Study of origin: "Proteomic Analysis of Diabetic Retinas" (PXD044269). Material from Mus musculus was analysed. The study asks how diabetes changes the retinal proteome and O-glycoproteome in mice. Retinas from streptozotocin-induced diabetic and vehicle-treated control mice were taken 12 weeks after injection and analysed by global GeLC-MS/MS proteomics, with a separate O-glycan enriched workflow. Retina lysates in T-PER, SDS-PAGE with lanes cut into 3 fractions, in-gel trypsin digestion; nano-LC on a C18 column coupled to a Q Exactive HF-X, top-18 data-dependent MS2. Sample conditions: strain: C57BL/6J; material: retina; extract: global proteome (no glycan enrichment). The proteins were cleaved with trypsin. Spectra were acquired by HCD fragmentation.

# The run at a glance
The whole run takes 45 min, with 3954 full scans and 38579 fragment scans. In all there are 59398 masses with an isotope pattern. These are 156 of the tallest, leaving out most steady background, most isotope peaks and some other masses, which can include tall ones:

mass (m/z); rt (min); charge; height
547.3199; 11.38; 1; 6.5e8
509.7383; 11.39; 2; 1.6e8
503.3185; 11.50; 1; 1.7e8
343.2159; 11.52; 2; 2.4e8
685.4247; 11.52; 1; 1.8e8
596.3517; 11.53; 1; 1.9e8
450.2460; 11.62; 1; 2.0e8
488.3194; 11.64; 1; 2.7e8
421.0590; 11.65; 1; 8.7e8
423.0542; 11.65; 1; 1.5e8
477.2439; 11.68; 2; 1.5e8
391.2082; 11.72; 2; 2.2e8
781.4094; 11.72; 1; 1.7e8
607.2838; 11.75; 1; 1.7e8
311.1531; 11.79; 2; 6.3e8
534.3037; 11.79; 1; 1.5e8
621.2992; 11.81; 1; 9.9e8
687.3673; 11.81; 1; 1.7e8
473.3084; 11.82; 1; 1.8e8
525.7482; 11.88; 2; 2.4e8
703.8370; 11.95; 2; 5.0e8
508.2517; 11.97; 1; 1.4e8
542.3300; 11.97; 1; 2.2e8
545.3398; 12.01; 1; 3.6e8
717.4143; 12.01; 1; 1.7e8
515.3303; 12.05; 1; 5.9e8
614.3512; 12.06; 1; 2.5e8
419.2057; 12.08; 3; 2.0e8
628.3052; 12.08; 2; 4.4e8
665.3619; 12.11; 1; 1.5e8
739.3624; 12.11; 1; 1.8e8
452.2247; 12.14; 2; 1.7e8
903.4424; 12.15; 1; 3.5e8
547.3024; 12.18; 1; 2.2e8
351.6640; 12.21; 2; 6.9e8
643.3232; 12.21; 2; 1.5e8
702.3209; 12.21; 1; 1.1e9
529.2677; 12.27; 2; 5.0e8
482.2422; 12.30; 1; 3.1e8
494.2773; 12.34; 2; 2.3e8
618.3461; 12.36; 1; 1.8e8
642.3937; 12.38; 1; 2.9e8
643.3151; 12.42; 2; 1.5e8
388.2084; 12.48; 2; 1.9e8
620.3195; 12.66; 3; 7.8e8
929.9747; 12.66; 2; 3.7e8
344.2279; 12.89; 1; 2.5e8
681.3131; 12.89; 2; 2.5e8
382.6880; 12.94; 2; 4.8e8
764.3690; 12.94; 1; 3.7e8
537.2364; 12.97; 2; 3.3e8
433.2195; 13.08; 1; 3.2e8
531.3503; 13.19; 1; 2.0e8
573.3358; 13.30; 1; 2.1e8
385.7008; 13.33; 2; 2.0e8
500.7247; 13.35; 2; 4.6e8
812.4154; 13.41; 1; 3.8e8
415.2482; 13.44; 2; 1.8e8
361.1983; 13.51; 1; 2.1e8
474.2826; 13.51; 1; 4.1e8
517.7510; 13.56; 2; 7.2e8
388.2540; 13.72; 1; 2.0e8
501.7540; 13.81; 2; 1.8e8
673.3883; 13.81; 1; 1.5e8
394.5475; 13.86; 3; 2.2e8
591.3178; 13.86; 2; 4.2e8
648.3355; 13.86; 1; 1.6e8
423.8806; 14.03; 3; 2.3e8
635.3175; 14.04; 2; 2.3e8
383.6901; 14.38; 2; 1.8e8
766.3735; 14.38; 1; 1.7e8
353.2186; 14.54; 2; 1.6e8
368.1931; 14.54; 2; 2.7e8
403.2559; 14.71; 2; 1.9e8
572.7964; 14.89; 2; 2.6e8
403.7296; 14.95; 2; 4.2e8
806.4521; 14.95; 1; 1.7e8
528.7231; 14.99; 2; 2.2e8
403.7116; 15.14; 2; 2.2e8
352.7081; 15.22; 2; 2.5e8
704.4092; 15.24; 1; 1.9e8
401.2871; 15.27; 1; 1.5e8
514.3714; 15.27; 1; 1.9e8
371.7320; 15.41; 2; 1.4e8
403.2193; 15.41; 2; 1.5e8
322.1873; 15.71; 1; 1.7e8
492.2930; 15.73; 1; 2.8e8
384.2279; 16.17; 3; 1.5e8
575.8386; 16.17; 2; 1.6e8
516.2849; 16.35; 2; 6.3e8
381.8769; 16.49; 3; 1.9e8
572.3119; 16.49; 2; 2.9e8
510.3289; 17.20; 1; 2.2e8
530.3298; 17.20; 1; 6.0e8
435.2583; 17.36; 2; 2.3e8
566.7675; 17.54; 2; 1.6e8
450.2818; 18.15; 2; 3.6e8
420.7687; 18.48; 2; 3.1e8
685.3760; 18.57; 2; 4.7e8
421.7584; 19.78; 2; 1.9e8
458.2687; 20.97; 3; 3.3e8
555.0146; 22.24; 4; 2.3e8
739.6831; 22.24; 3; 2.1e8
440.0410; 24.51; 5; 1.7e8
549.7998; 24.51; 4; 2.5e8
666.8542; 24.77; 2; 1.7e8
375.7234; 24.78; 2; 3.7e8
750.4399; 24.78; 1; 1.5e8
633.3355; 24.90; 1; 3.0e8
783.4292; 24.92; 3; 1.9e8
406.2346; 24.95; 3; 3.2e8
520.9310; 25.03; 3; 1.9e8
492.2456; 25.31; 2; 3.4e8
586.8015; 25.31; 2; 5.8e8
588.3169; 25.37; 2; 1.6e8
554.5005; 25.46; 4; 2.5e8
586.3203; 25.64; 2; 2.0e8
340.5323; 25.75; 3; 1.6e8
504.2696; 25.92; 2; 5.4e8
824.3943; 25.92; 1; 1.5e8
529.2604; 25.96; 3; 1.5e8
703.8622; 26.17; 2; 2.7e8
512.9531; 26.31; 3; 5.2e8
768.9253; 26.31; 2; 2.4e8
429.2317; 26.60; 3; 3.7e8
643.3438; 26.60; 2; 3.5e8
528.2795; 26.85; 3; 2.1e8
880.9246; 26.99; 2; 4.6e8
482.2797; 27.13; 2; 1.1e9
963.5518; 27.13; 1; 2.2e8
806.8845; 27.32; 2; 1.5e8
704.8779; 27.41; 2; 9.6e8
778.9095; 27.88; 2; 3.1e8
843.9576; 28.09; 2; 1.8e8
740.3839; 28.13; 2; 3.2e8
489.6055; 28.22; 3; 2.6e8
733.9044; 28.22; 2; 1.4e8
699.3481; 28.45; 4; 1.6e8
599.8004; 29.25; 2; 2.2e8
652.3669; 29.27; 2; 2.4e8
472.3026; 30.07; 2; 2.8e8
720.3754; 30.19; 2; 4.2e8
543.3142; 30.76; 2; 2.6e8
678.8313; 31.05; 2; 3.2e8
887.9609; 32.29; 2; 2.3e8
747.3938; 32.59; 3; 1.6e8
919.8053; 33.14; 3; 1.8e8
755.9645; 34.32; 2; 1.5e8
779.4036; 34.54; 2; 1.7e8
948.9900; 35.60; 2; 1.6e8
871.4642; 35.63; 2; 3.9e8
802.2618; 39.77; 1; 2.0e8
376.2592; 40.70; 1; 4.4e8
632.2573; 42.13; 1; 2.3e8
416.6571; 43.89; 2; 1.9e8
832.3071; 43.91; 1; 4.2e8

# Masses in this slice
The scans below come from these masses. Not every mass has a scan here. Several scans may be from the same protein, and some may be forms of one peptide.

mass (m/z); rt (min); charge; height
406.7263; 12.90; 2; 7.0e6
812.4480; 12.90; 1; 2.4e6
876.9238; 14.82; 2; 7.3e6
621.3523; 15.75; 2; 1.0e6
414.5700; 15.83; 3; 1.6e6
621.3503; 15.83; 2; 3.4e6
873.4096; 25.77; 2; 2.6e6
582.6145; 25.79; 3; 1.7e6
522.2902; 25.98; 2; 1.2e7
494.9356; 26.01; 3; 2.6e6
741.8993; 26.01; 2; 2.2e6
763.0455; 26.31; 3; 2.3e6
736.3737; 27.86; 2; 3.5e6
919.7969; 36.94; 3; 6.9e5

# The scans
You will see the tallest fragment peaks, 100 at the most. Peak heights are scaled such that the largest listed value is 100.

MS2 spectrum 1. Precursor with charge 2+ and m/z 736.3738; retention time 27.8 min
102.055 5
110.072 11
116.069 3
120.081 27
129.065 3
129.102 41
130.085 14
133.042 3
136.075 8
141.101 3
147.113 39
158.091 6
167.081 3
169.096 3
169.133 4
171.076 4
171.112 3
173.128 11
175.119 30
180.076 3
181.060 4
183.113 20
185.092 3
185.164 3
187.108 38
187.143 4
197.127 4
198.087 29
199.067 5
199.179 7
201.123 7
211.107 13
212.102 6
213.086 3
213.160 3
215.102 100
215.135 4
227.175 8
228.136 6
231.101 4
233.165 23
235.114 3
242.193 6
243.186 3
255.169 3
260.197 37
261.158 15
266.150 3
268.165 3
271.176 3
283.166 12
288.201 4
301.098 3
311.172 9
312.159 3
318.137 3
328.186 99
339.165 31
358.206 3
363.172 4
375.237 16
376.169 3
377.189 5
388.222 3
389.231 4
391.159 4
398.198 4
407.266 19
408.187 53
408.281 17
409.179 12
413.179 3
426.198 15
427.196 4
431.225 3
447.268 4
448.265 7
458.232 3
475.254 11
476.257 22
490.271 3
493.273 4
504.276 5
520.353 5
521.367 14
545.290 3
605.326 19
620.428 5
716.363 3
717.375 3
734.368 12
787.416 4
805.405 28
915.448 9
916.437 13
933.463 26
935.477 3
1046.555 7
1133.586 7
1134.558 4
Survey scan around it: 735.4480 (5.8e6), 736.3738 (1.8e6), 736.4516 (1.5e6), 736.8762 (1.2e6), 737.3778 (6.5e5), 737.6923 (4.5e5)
Plausible peptides:
  (pyro)-QVQSLQAETESLR (almost certain)
Protein: Phakinin (Bfsp2, Q6NVD9)
Matched peaks:
408.187 → b4-H2O
339.165 → b3
175.119 → y1
805.405 → y7
933.463 → y8
183.113 → a2
605.326 → y5
375.237 → y3
426.198 → b4
916.437 → y8-NH3
211.107 → b2
734.368 → y6
915.448 → y8-H2O
311.172 → a3
1133.586 → y10
1046.555 → y9
158.091 → y1-NH3
504.276 → y4
102.055 → E immonium
288.201 → y2
716.363 → y6-H2O
358.206 → y3-NH3
458.232 → y8-H2O++
271.176 → y2-NH3

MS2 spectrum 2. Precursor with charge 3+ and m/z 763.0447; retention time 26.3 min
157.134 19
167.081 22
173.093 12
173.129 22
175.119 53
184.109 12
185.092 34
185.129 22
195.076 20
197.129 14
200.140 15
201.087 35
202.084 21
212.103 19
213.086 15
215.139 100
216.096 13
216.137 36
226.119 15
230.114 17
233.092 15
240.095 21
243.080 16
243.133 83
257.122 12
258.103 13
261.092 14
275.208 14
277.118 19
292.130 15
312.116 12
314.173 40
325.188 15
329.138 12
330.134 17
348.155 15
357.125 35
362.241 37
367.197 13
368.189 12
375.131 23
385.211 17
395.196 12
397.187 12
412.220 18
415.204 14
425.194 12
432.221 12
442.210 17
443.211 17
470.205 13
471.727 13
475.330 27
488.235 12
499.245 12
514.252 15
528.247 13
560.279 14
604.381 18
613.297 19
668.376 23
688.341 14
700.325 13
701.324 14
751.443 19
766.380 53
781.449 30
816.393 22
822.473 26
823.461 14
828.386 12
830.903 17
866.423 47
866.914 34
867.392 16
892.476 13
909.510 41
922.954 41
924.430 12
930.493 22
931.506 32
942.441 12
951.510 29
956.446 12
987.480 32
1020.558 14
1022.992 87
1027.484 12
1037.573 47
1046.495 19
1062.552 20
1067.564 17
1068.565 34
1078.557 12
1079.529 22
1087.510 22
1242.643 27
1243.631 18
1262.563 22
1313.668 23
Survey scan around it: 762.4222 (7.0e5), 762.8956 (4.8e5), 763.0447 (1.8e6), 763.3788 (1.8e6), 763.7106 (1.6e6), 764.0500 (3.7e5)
Plausible peptides:
  LEAELAEIRSETEQQQQER (almost certain)
Protein: Phakinin (Bfsp2, Q6NVD9)
Matched peaks:
215.139 → a2
1022.992 → y17++
243.133 → b2
175.119 → y1
766.380 → y12++
866.423 → y14++
922.954 → y15++
314.173 → b3
987.480 → y16++
1087.510 → y18++
1262.563 → y10
816.393 → y6
1046.495 → y8
443.211 → b4
385.211 → internal-AELA
830.903 → y13++
688.341 → y5
701.324 → y11-NH3++
560.279 → y4
432.221 → y3

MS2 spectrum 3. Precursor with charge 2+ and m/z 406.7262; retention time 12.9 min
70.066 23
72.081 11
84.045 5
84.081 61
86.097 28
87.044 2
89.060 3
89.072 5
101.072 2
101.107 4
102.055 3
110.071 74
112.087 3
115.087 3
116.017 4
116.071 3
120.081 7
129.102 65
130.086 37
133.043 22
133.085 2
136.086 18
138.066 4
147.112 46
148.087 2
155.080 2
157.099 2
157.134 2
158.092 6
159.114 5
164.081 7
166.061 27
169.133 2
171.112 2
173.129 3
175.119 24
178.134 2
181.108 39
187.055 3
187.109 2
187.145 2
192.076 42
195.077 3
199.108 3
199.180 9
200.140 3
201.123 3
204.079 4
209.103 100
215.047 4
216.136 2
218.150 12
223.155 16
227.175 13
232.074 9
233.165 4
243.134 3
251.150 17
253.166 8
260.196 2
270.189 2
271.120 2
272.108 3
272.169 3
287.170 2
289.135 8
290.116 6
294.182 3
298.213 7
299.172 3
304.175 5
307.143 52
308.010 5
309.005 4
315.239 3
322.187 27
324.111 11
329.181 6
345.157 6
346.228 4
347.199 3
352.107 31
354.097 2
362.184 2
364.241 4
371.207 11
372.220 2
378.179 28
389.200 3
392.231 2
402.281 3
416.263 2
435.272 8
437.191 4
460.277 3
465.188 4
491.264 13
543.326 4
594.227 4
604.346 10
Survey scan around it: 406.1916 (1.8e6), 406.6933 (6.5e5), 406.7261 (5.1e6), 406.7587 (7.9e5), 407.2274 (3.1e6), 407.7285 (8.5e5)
Plausible peptides:
  AHLLAC(cam)K (almost certain)
Protein: Phakinin (Bfsp2, Q6NVD9)
Matched peaks:
209.103 → b2
110.071 → H immonium
129.102 → y1-H2O
84.081 → K-NH3 immonium
307.143 → y2
147.112 → y1
181.108 → a2
130.086 → y1-NH3
86.097 → L/I immonium
378.179 → y3
322.187 → b3
133.043 → C(cam) immonium
251.150 → internal-HL
223.155 → internal-HL-CO
227.175 → internal-LL
491.264 → y4
371.207 → y6++
604.346 → y5
199.180 → internal-LL-CO
232.074 → internal-AC(cam)
435.272 → b4
289.135 → y2-H2O
298.213 → internal-LLA
290.116 → y2-NH3
345.157 → internal-LAC(cam)
304.175 → b3-H2O
204.079 → internal-AC(cam)-CO
101.107 → K immonium

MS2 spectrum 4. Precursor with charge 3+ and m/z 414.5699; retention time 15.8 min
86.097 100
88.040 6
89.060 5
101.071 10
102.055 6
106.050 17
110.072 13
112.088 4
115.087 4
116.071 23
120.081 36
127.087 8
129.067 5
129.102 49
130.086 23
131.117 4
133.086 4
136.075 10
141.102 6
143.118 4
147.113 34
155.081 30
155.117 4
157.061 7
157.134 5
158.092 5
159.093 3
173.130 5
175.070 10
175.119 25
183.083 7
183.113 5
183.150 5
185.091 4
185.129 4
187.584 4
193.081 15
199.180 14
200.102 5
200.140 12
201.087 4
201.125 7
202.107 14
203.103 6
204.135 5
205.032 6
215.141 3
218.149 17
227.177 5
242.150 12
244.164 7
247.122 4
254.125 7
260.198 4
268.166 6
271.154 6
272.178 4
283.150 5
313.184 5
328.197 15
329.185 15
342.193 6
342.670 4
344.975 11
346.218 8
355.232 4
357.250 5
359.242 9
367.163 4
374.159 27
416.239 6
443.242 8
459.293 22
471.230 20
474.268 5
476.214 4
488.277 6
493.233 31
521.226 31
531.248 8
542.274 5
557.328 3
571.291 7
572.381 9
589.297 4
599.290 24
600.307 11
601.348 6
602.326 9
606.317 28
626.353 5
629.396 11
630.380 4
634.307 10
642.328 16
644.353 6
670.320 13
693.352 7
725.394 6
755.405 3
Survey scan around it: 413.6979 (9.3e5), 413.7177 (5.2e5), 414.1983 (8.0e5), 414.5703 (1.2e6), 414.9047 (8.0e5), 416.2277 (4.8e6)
Plausible peptides:
  NRAEAGALLQAK (almost certain)
Protein: Phakinin (Bfsp2, Q6NVD9)
Matched peaks:
86.097 → L/I immonium
129.102 → y1-H2O
147.113 → y1
599.290 → b6
130.086 → y1-NH3
459.293 → y4
471.230 → b4
218.149 → y2
642.328 → a7
329.185 → y3-NH3
328.197 → y3-H2O
670.320 → b7
200.140 → y2-H2O
242.150 → internal-GAL
101.071 → Q immonium
572.381 → y5
571.291 → a6
201.125 → y2-NH3
254.125 → b2-NH3
102.055 → E immonium
342.193 → b3
271.154 → b2
200.102 → internal-AGA
313.184 → internal-LQA
542.274 → b5
112.088 → R-NH3 immonium
355.232 → internal-LLQ

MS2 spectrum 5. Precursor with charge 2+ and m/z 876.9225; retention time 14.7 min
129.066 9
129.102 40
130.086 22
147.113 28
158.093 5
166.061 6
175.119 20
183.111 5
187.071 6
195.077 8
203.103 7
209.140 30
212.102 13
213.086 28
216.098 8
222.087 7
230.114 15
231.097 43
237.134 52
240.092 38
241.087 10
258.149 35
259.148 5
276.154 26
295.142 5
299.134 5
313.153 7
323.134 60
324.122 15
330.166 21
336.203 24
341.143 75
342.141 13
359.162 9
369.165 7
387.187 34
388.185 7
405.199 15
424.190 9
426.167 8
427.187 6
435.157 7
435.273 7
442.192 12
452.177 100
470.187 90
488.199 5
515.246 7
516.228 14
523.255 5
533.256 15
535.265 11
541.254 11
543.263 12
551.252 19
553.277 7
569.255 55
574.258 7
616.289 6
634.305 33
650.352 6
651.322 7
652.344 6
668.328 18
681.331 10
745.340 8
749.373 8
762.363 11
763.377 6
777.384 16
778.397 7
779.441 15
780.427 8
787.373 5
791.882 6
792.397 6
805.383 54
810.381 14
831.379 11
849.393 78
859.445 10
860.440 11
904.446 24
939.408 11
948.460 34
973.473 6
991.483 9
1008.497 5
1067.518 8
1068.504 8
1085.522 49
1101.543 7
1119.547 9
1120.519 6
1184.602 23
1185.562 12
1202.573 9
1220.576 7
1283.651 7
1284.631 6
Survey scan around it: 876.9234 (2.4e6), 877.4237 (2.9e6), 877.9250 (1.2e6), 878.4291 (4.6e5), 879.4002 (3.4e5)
Plausible peptides:
  (pyro)-QQTEVVHVSQTQEEK (almost certain)
Protein: Phakinin (Bfsp2, Q6NVD9)
Matched peaks:
452.177 → b4-H2O
470.187 → b4
849.393 → y7
341.143 → b3
323.134 → b3-H2O
569.255 → b5
805.383 → b7
237.134 → internal-VH
1085.522 → y9
231.097 → internal-TE
129.102 → y1-H2O
258.149 → y2-H2O
948.460 → y8
387.187 → y3-H2O
634.305 → y5
209.140 → internal-VH-CO
213.086 → internal-TE-H2O
147.113 → y1
276.154 → y2
336.203 → internal-VVH
904.446 → b8
1184.602 → y10
130.086 → y1-NH3
330.166 → internal-TEV
551.252 → b5-H2O
668.328 → b6
777.384 → a7
533.256 → y4
405.199 → y3
324.122 → b3-NH3
230.114 → internal-QT
516.228 → y4-NH3
212.102 → a2
543.263 → y9++
442.192 → a4
831.379 → y7-H2O
762.363 → y6
1119.547 → b10
991.483 → b9
1202.573 → b11-H2O
745.340 → y6-NH3
1067.518 → y9-H2O
1068.504 → y9-NH3
216.098 → internal-SQ
313.153 → a3
435.273 → internal-VVHV
203.103 → internal-TE-CO
515.246 → y4-H2O
1101.543 → b10-H2O
222.087 → b2-H2O
1283.651 → y11
1220.576 → b11
616.289 → y5-H2O
973.473 → b9-H2O
787.373 → b7-H2O
488.199 → internal-TQEE

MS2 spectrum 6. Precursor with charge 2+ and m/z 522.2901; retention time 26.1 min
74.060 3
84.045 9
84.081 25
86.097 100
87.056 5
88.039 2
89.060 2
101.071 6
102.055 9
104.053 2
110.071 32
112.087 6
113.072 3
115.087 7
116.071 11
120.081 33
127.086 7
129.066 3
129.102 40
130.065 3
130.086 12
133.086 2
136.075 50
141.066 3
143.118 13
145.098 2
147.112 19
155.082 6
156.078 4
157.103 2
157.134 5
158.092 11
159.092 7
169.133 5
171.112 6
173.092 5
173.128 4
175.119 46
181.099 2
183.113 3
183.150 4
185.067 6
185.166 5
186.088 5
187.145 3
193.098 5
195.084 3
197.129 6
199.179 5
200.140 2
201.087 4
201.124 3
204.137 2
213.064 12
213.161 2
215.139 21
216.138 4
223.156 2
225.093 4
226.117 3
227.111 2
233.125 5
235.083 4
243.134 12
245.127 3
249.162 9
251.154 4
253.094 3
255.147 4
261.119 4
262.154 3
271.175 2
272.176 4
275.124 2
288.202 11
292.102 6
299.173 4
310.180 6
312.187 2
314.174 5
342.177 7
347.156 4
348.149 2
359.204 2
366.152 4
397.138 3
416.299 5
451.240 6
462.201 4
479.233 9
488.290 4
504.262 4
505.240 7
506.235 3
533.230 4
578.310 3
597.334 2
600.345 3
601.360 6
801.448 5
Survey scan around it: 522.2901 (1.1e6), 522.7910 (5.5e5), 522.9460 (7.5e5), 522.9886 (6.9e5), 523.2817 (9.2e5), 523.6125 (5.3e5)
Relative to scan 2, this peptide measures about 1243.55 Da lighter. Recurring here: that scan's b2, b3 and y1.
Plausible peptides:
  LEAELAEIR (highly likely)
Protein: Phakinin (Bfsp2, Q6NVD9)
Matched peaks:
86.097 → L/I immonium
175.119 → y1
215.139 → a2
243.134 → b2
288.202 → y2
158.092 → y1-NH3
84.045 → E-H2O immonium
102.055 → E immonium
112.087 → R-NH3 immonium
601.360 → y5
801.448 → y7
314.174 → b3
488.290 → y4
271.175 → y2-NH3

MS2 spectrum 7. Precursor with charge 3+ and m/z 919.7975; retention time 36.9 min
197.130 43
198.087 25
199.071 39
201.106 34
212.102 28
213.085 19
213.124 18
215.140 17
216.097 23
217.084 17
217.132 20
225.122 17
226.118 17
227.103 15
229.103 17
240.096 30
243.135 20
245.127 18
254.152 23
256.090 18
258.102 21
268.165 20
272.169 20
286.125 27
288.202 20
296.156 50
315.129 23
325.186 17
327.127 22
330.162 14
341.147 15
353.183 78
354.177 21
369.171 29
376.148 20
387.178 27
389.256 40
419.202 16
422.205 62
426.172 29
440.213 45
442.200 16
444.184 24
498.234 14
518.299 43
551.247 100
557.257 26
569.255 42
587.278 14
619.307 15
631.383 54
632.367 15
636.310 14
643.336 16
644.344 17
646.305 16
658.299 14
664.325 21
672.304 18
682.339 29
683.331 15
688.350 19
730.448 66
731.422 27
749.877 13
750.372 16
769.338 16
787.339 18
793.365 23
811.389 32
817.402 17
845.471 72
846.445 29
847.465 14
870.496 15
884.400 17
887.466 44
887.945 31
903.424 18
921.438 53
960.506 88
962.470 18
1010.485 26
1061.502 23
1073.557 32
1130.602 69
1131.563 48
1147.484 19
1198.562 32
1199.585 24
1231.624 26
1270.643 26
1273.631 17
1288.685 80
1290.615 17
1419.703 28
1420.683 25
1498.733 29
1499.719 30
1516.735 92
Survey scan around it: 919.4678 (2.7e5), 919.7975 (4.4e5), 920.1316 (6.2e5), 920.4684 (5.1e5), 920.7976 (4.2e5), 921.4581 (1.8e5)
Plausible peptides:
  QLAGSELEQADVPMGTGLDDVLETIR (highly likely)
Protein: Phakinin (Bfsp2, Q6NVD9)
Matched peaks:
960.506 → y8
1288.685 → y12
353.183 → b4-NH3
845.471 → y7
1130.602 → y10
730.448 → y6
631.383 → y5
296.156 → b3-NH3
440.213 → b5-NH3
518.299 → y4
569.255 → b6-NH3
389.256 → y3
811.389 → b8-NH3
1499.719 → y14-NH3
682.339 → b7-NH3
1498.733 → y14-H2O
1419.703 → y13
286.125 → internal-PMG
1270.643 → y12-H2O
1010.485 → b10-NH3
198.087 → internal-AGS-H2O
216.097 → internal-AGS
315.129 → internal-QAD
288.202 → y2
225.122 → b2-NH3
750.372 → y14-NH3++
749.877 → y14-H2O++

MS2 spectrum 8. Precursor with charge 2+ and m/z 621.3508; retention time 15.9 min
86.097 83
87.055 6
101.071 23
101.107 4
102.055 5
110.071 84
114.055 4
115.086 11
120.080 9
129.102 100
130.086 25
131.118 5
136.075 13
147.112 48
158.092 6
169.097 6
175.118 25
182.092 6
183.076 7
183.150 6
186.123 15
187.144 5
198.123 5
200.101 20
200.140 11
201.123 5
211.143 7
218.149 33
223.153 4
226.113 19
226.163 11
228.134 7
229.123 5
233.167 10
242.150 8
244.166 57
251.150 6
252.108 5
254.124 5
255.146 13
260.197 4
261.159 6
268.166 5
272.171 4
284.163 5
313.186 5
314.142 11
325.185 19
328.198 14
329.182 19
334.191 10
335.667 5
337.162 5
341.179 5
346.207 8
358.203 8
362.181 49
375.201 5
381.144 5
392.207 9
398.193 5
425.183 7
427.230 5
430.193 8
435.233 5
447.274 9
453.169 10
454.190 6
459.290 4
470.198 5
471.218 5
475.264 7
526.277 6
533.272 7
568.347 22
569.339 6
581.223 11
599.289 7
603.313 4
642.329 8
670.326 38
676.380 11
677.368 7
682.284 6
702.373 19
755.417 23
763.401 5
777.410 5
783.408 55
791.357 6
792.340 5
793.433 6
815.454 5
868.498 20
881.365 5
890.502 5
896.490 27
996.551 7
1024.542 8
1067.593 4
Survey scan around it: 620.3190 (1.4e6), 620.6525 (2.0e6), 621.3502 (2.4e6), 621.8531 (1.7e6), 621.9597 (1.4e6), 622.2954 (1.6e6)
Same neutral mass as scan 4, at another charge and at about the same time. Shared peaks include scan 4's b6, b7, y1, y2 and y4.
Plausible peptides:
  NRAEAGALLQAK (almost certain)
Protein: Phakinin (Bfsp2, Q6NVD9)
Matched peaks:
129.102 → y1-H2O
86.097 → L/I immonium
783.408 → b8
147.112 → y1
670.326 → b7
218.149 → y2
896.490 → b9
130.086 → y1-NH3
101.071 → Q immonium
755.417 → a8
200.101 → internal-AGA
868.498 → a9
329.182 → y3-NH3
328.198 → y3-H2O
200.140 → y2-H2O
392.207 → b8++
242.150 → internal-GAL
346.207 → y3
642.329 → a7
1024.542 → b10
996.551 → a10
599.289 → b6
87.055 → a1
201.123 → y2-NH3
335.667 → b7++
254.124 → b2-NH3
313.186 → internal-LQA
102.055 → E immonium
101.107 → K immonium
459.290 → y4

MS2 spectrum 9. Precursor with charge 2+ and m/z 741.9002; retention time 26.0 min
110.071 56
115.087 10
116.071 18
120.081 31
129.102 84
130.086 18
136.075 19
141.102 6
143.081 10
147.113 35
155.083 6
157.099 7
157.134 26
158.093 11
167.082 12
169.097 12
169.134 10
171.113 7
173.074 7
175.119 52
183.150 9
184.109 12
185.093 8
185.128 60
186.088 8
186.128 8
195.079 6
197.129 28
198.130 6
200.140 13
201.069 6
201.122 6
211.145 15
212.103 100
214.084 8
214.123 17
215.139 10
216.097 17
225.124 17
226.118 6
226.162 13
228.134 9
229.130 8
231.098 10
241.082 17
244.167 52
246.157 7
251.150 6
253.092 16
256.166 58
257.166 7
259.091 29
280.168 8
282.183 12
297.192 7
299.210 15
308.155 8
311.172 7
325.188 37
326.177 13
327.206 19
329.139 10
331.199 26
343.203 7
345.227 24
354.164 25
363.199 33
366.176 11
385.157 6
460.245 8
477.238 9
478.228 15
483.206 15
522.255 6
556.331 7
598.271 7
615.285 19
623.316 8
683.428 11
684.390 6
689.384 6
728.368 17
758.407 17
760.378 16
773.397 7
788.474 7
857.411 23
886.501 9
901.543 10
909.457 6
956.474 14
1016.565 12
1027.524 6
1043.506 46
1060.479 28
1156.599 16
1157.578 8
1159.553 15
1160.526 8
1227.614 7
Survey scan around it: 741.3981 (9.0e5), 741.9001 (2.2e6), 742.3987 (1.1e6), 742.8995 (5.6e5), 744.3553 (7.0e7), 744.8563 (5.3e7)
Plausible peptides:
  LAAALSVELHDTSR (almost certain)
Protein: Phakinin (Bfsp2, Q6NVD9)
Matched peaks:
185.128 → b2
256.166 → b3
110.071 → H immonium
175.119 → y1
1043.506 → y9
363.199 → y3
157.134 → a2
857.411 → y7
327.206 → b4
615.285 → y5
728.368 → y6
1156.599 → y10
299.210 → a4
478.228 → y4
956.474 → y8
158.093 → y1-NH3
366.176 → internal-LHD
1227.614 → y11
522.255 → y9++

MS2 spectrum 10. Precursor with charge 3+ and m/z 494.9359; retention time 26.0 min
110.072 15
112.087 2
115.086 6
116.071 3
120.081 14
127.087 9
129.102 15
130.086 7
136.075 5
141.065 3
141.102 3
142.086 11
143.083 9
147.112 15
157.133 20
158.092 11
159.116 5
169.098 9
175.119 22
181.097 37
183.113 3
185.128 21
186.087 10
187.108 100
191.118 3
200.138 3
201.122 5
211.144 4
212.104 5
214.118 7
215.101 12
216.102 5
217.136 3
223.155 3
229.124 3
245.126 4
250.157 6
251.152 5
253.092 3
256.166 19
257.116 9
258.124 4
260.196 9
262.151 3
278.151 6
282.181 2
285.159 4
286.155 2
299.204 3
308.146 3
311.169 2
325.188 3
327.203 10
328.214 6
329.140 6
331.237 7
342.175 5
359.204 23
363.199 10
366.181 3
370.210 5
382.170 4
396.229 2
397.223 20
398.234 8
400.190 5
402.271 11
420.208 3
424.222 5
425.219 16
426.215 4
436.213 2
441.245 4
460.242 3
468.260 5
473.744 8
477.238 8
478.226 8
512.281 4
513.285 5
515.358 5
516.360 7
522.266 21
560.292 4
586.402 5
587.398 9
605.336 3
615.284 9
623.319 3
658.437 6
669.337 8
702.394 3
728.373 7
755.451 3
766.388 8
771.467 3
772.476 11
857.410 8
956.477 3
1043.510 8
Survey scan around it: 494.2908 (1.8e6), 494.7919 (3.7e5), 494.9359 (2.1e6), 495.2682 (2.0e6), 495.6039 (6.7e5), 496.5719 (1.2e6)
The same neutral mass as scan 9, in a different charge state and at about the same time. The peaks in common include that scan's y1, y3, y4, y5, y6, y7, y8 and y9.
Plausible peptides:
  LAAALSVELHDTSR (almost certain)
Protein: Phakinin (Bfsp2, Q6NVD9)
Matched peaks:
175.119 → y1
185.128 → b2
157.133 → a2
256.166 → b3
110.072 → H immonium
158.092 → y1-NH3
327.203 → b4
363.199 → y3
615.284 → y5
857.410 → y7
1043.510 → y9
478.226 → y4
728.373 → y6
214.118 → internal-AAA
245.126 → y2-NH3
308.146 → y5++
420.208 → y7-H2O++
262.151 → y2
956.477 → y8
112.087 → R-NH3 immonium

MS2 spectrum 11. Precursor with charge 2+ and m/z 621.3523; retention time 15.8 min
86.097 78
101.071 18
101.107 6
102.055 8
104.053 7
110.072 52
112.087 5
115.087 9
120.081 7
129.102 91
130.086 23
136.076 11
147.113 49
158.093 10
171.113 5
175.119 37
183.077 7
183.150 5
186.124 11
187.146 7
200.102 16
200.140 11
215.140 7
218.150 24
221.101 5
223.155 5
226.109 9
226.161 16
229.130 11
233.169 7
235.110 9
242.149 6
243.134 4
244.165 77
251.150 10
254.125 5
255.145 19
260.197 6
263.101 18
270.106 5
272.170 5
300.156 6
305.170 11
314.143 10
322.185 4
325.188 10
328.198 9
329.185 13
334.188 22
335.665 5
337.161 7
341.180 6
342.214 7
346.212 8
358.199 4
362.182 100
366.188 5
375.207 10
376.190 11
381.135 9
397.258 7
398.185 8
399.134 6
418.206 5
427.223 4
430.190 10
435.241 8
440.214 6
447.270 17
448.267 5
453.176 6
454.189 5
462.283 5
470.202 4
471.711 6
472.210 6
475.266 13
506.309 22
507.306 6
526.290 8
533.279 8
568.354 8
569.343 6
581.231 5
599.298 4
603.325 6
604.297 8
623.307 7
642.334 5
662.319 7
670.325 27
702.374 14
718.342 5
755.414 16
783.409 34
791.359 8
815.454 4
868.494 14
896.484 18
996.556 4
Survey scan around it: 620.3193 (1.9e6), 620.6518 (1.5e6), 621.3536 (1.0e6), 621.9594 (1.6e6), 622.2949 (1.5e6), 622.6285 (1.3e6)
Same neutral mass as scan 4, at another charge and at about the same time. The peaks in common include that scan's b7, y1 and y2.
Plausible peptides:
  NRAEAGALLQAK (almost certain)
Protein: Phakinin (Bfsp2, Q6NVD9)
Matched peaks:
129.102 → y1-H2O
86.097 → L/I immonium
147.113 → y1
783.409 → b8
670.325 → b7
218.150 → y2
130.086 → y1-NH3
101.071 → Q immonium
896.484 → b9
755.414 → a8
200.102 → internal-AGA
868.494 → a9
329.185 → y3-NH3
200.140 → y2-H2O
328.198 → y3-H2O
346.212 → y3
102.055 → E immonium
242.149 → internal-GAL
101.107 → K immonium
112.087 → R-NH3 immonium
335.665 → b7++
642.334 → a7
254.125 → b2-NH3

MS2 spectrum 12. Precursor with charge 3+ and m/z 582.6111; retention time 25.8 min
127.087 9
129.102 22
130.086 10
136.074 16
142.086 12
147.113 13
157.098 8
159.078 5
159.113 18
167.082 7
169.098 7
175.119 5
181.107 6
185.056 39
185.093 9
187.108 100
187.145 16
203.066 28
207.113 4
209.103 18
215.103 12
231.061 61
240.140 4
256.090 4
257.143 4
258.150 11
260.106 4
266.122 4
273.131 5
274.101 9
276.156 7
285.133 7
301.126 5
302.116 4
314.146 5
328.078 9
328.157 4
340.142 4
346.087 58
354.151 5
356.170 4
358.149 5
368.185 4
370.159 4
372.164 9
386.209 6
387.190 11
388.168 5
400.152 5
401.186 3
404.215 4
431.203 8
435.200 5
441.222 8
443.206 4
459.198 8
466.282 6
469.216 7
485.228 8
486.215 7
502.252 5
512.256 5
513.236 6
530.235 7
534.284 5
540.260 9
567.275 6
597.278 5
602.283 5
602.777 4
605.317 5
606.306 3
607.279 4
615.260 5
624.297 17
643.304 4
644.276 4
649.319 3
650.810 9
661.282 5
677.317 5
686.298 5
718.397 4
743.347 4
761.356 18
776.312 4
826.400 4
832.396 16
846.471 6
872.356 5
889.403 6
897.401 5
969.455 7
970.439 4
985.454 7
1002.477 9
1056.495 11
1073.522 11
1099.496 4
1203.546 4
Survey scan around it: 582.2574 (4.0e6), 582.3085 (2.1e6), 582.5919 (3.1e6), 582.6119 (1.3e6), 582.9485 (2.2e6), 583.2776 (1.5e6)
Plausible peptides:
  DVASYHALLDREENN (highly likely)
Protein: Phakinin (Bfsp2, Q6NVD9)
Matched peaks:
187.108 → a2
136.074 → Y immonium
215.103 → b2
1073.522 → y9
1056.495 → y9-NH3
1002.477 → y8
372.164 → internal-YHA
459.198 → internal-ASYH
985.454 → y8-NH3
889.403 → y7
677.317 → b12-NH3++
597.278 → y10-NH3++
661.282 → y5
644.276 → y5-NH3
776.312 → y6

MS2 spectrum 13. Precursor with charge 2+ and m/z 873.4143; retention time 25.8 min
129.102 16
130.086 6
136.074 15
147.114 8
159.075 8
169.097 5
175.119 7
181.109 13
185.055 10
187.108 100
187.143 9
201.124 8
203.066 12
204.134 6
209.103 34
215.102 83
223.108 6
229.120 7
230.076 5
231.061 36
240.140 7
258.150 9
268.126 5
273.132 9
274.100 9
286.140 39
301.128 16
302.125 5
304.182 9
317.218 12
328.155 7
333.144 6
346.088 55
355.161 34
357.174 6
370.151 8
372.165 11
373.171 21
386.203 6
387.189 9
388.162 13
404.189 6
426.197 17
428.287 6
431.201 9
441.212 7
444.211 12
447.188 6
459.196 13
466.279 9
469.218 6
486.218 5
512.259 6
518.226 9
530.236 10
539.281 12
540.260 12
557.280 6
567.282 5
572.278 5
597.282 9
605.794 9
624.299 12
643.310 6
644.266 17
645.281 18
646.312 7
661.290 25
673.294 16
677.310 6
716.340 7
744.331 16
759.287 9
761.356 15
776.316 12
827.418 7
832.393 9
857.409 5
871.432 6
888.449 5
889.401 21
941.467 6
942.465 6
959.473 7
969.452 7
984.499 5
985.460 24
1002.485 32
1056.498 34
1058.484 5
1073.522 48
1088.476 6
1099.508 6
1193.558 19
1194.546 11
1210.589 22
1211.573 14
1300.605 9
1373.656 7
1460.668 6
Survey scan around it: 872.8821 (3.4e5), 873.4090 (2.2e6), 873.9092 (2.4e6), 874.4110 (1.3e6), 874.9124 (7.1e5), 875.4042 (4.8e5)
Same neutral mass as scan 12, at another charge and at about the same time. The peaks in common include scan 12's b2, y5, y6, y7, y8 and y9.
Plausible peptides:
  DVASYHALLDREENN (highly likely)
Protein: Phakinin (Bfsp2, Q6NVD9)
Matched peaks:
187.108 → a2
215.102 → b2
1073.522 → y9
286.140 → b3
209.103 → internal-HA
1056.498 → y9-NH3
355.161 → b4-H2O
1002.485 → y8
661.290 → y5
985.460 → y8-NH3
1210.589 → y10
889.401 → y7
373.171 → b4
1193.558 → y10-NH3
644.266 → y5-NH3
744.331 → b7
301.128 → internal-YH
673.294 → b6
136.074 → Y immonium
388.162 → internal-SYH
459.196 → internal-ASYH
181.109 → internal-HA-CO
776.316 → y6
372.165 → internal-YHA
605.794 → y10++
273.132 → internal-YH-CO
518.226 → b5-H2O
759.287 → y6-NH3
597.282 → y10-NH3++
370.151 → internal-SYH-H2O
159.075 → internal-AS
201.124 → internal-LD-CO
1373.656 → y11
229.120 → internal-LD
716.340 → a7
1460.668 → y12
268.126 → b3-H2O
857.409 → b8
230.076 → y2-NH3

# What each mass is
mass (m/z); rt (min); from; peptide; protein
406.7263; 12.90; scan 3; AHLLAC(cam)K; Bfsp2
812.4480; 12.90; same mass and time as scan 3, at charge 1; AHLLAC(cam)K; Bfsp2
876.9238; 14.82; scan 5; (pyro)-QQTEVVHVSQTQEEK; Bfsp2
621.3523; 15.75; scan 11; NRAEAGALLQAK; Bfsp2
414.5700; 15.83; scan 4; NRAEAGALLQAK; Bfsp2
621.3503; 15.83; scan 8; NRAEAGALLQAK; Bfsp2
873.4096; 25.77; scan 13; DVASYHALLDREENN; Bfsp2
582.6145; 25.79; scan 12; DVASYHALLDREENN; Bfsp2
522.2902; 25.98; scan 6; LEAELAEIR; Bfsp2
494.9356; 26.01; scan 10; LAAALSVELHDTSR; Bfsp2
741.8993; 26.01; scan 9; LAAALSVELHDTSR; Bfsp2
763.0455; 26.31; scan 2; LEAELAEIRSETEQQQQER; Bfsp2
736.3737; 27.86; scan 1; (pyro)-QVQSLQAETESLR; Bfsp2
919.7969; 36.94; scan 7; QLAGSELEQADVPMGTGLDDVLETIR; Bfsp2

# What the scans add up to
- Scans 1, 2, 3, 4, 5, 6, 7, 8, 9, 10, 11, 12 and 13: 9 peptides of Phakinin (Bfsp2, Q6NVD9). These scans cover residues 252-277, 287-340, 371-396 and 402-416 of its 416 residues.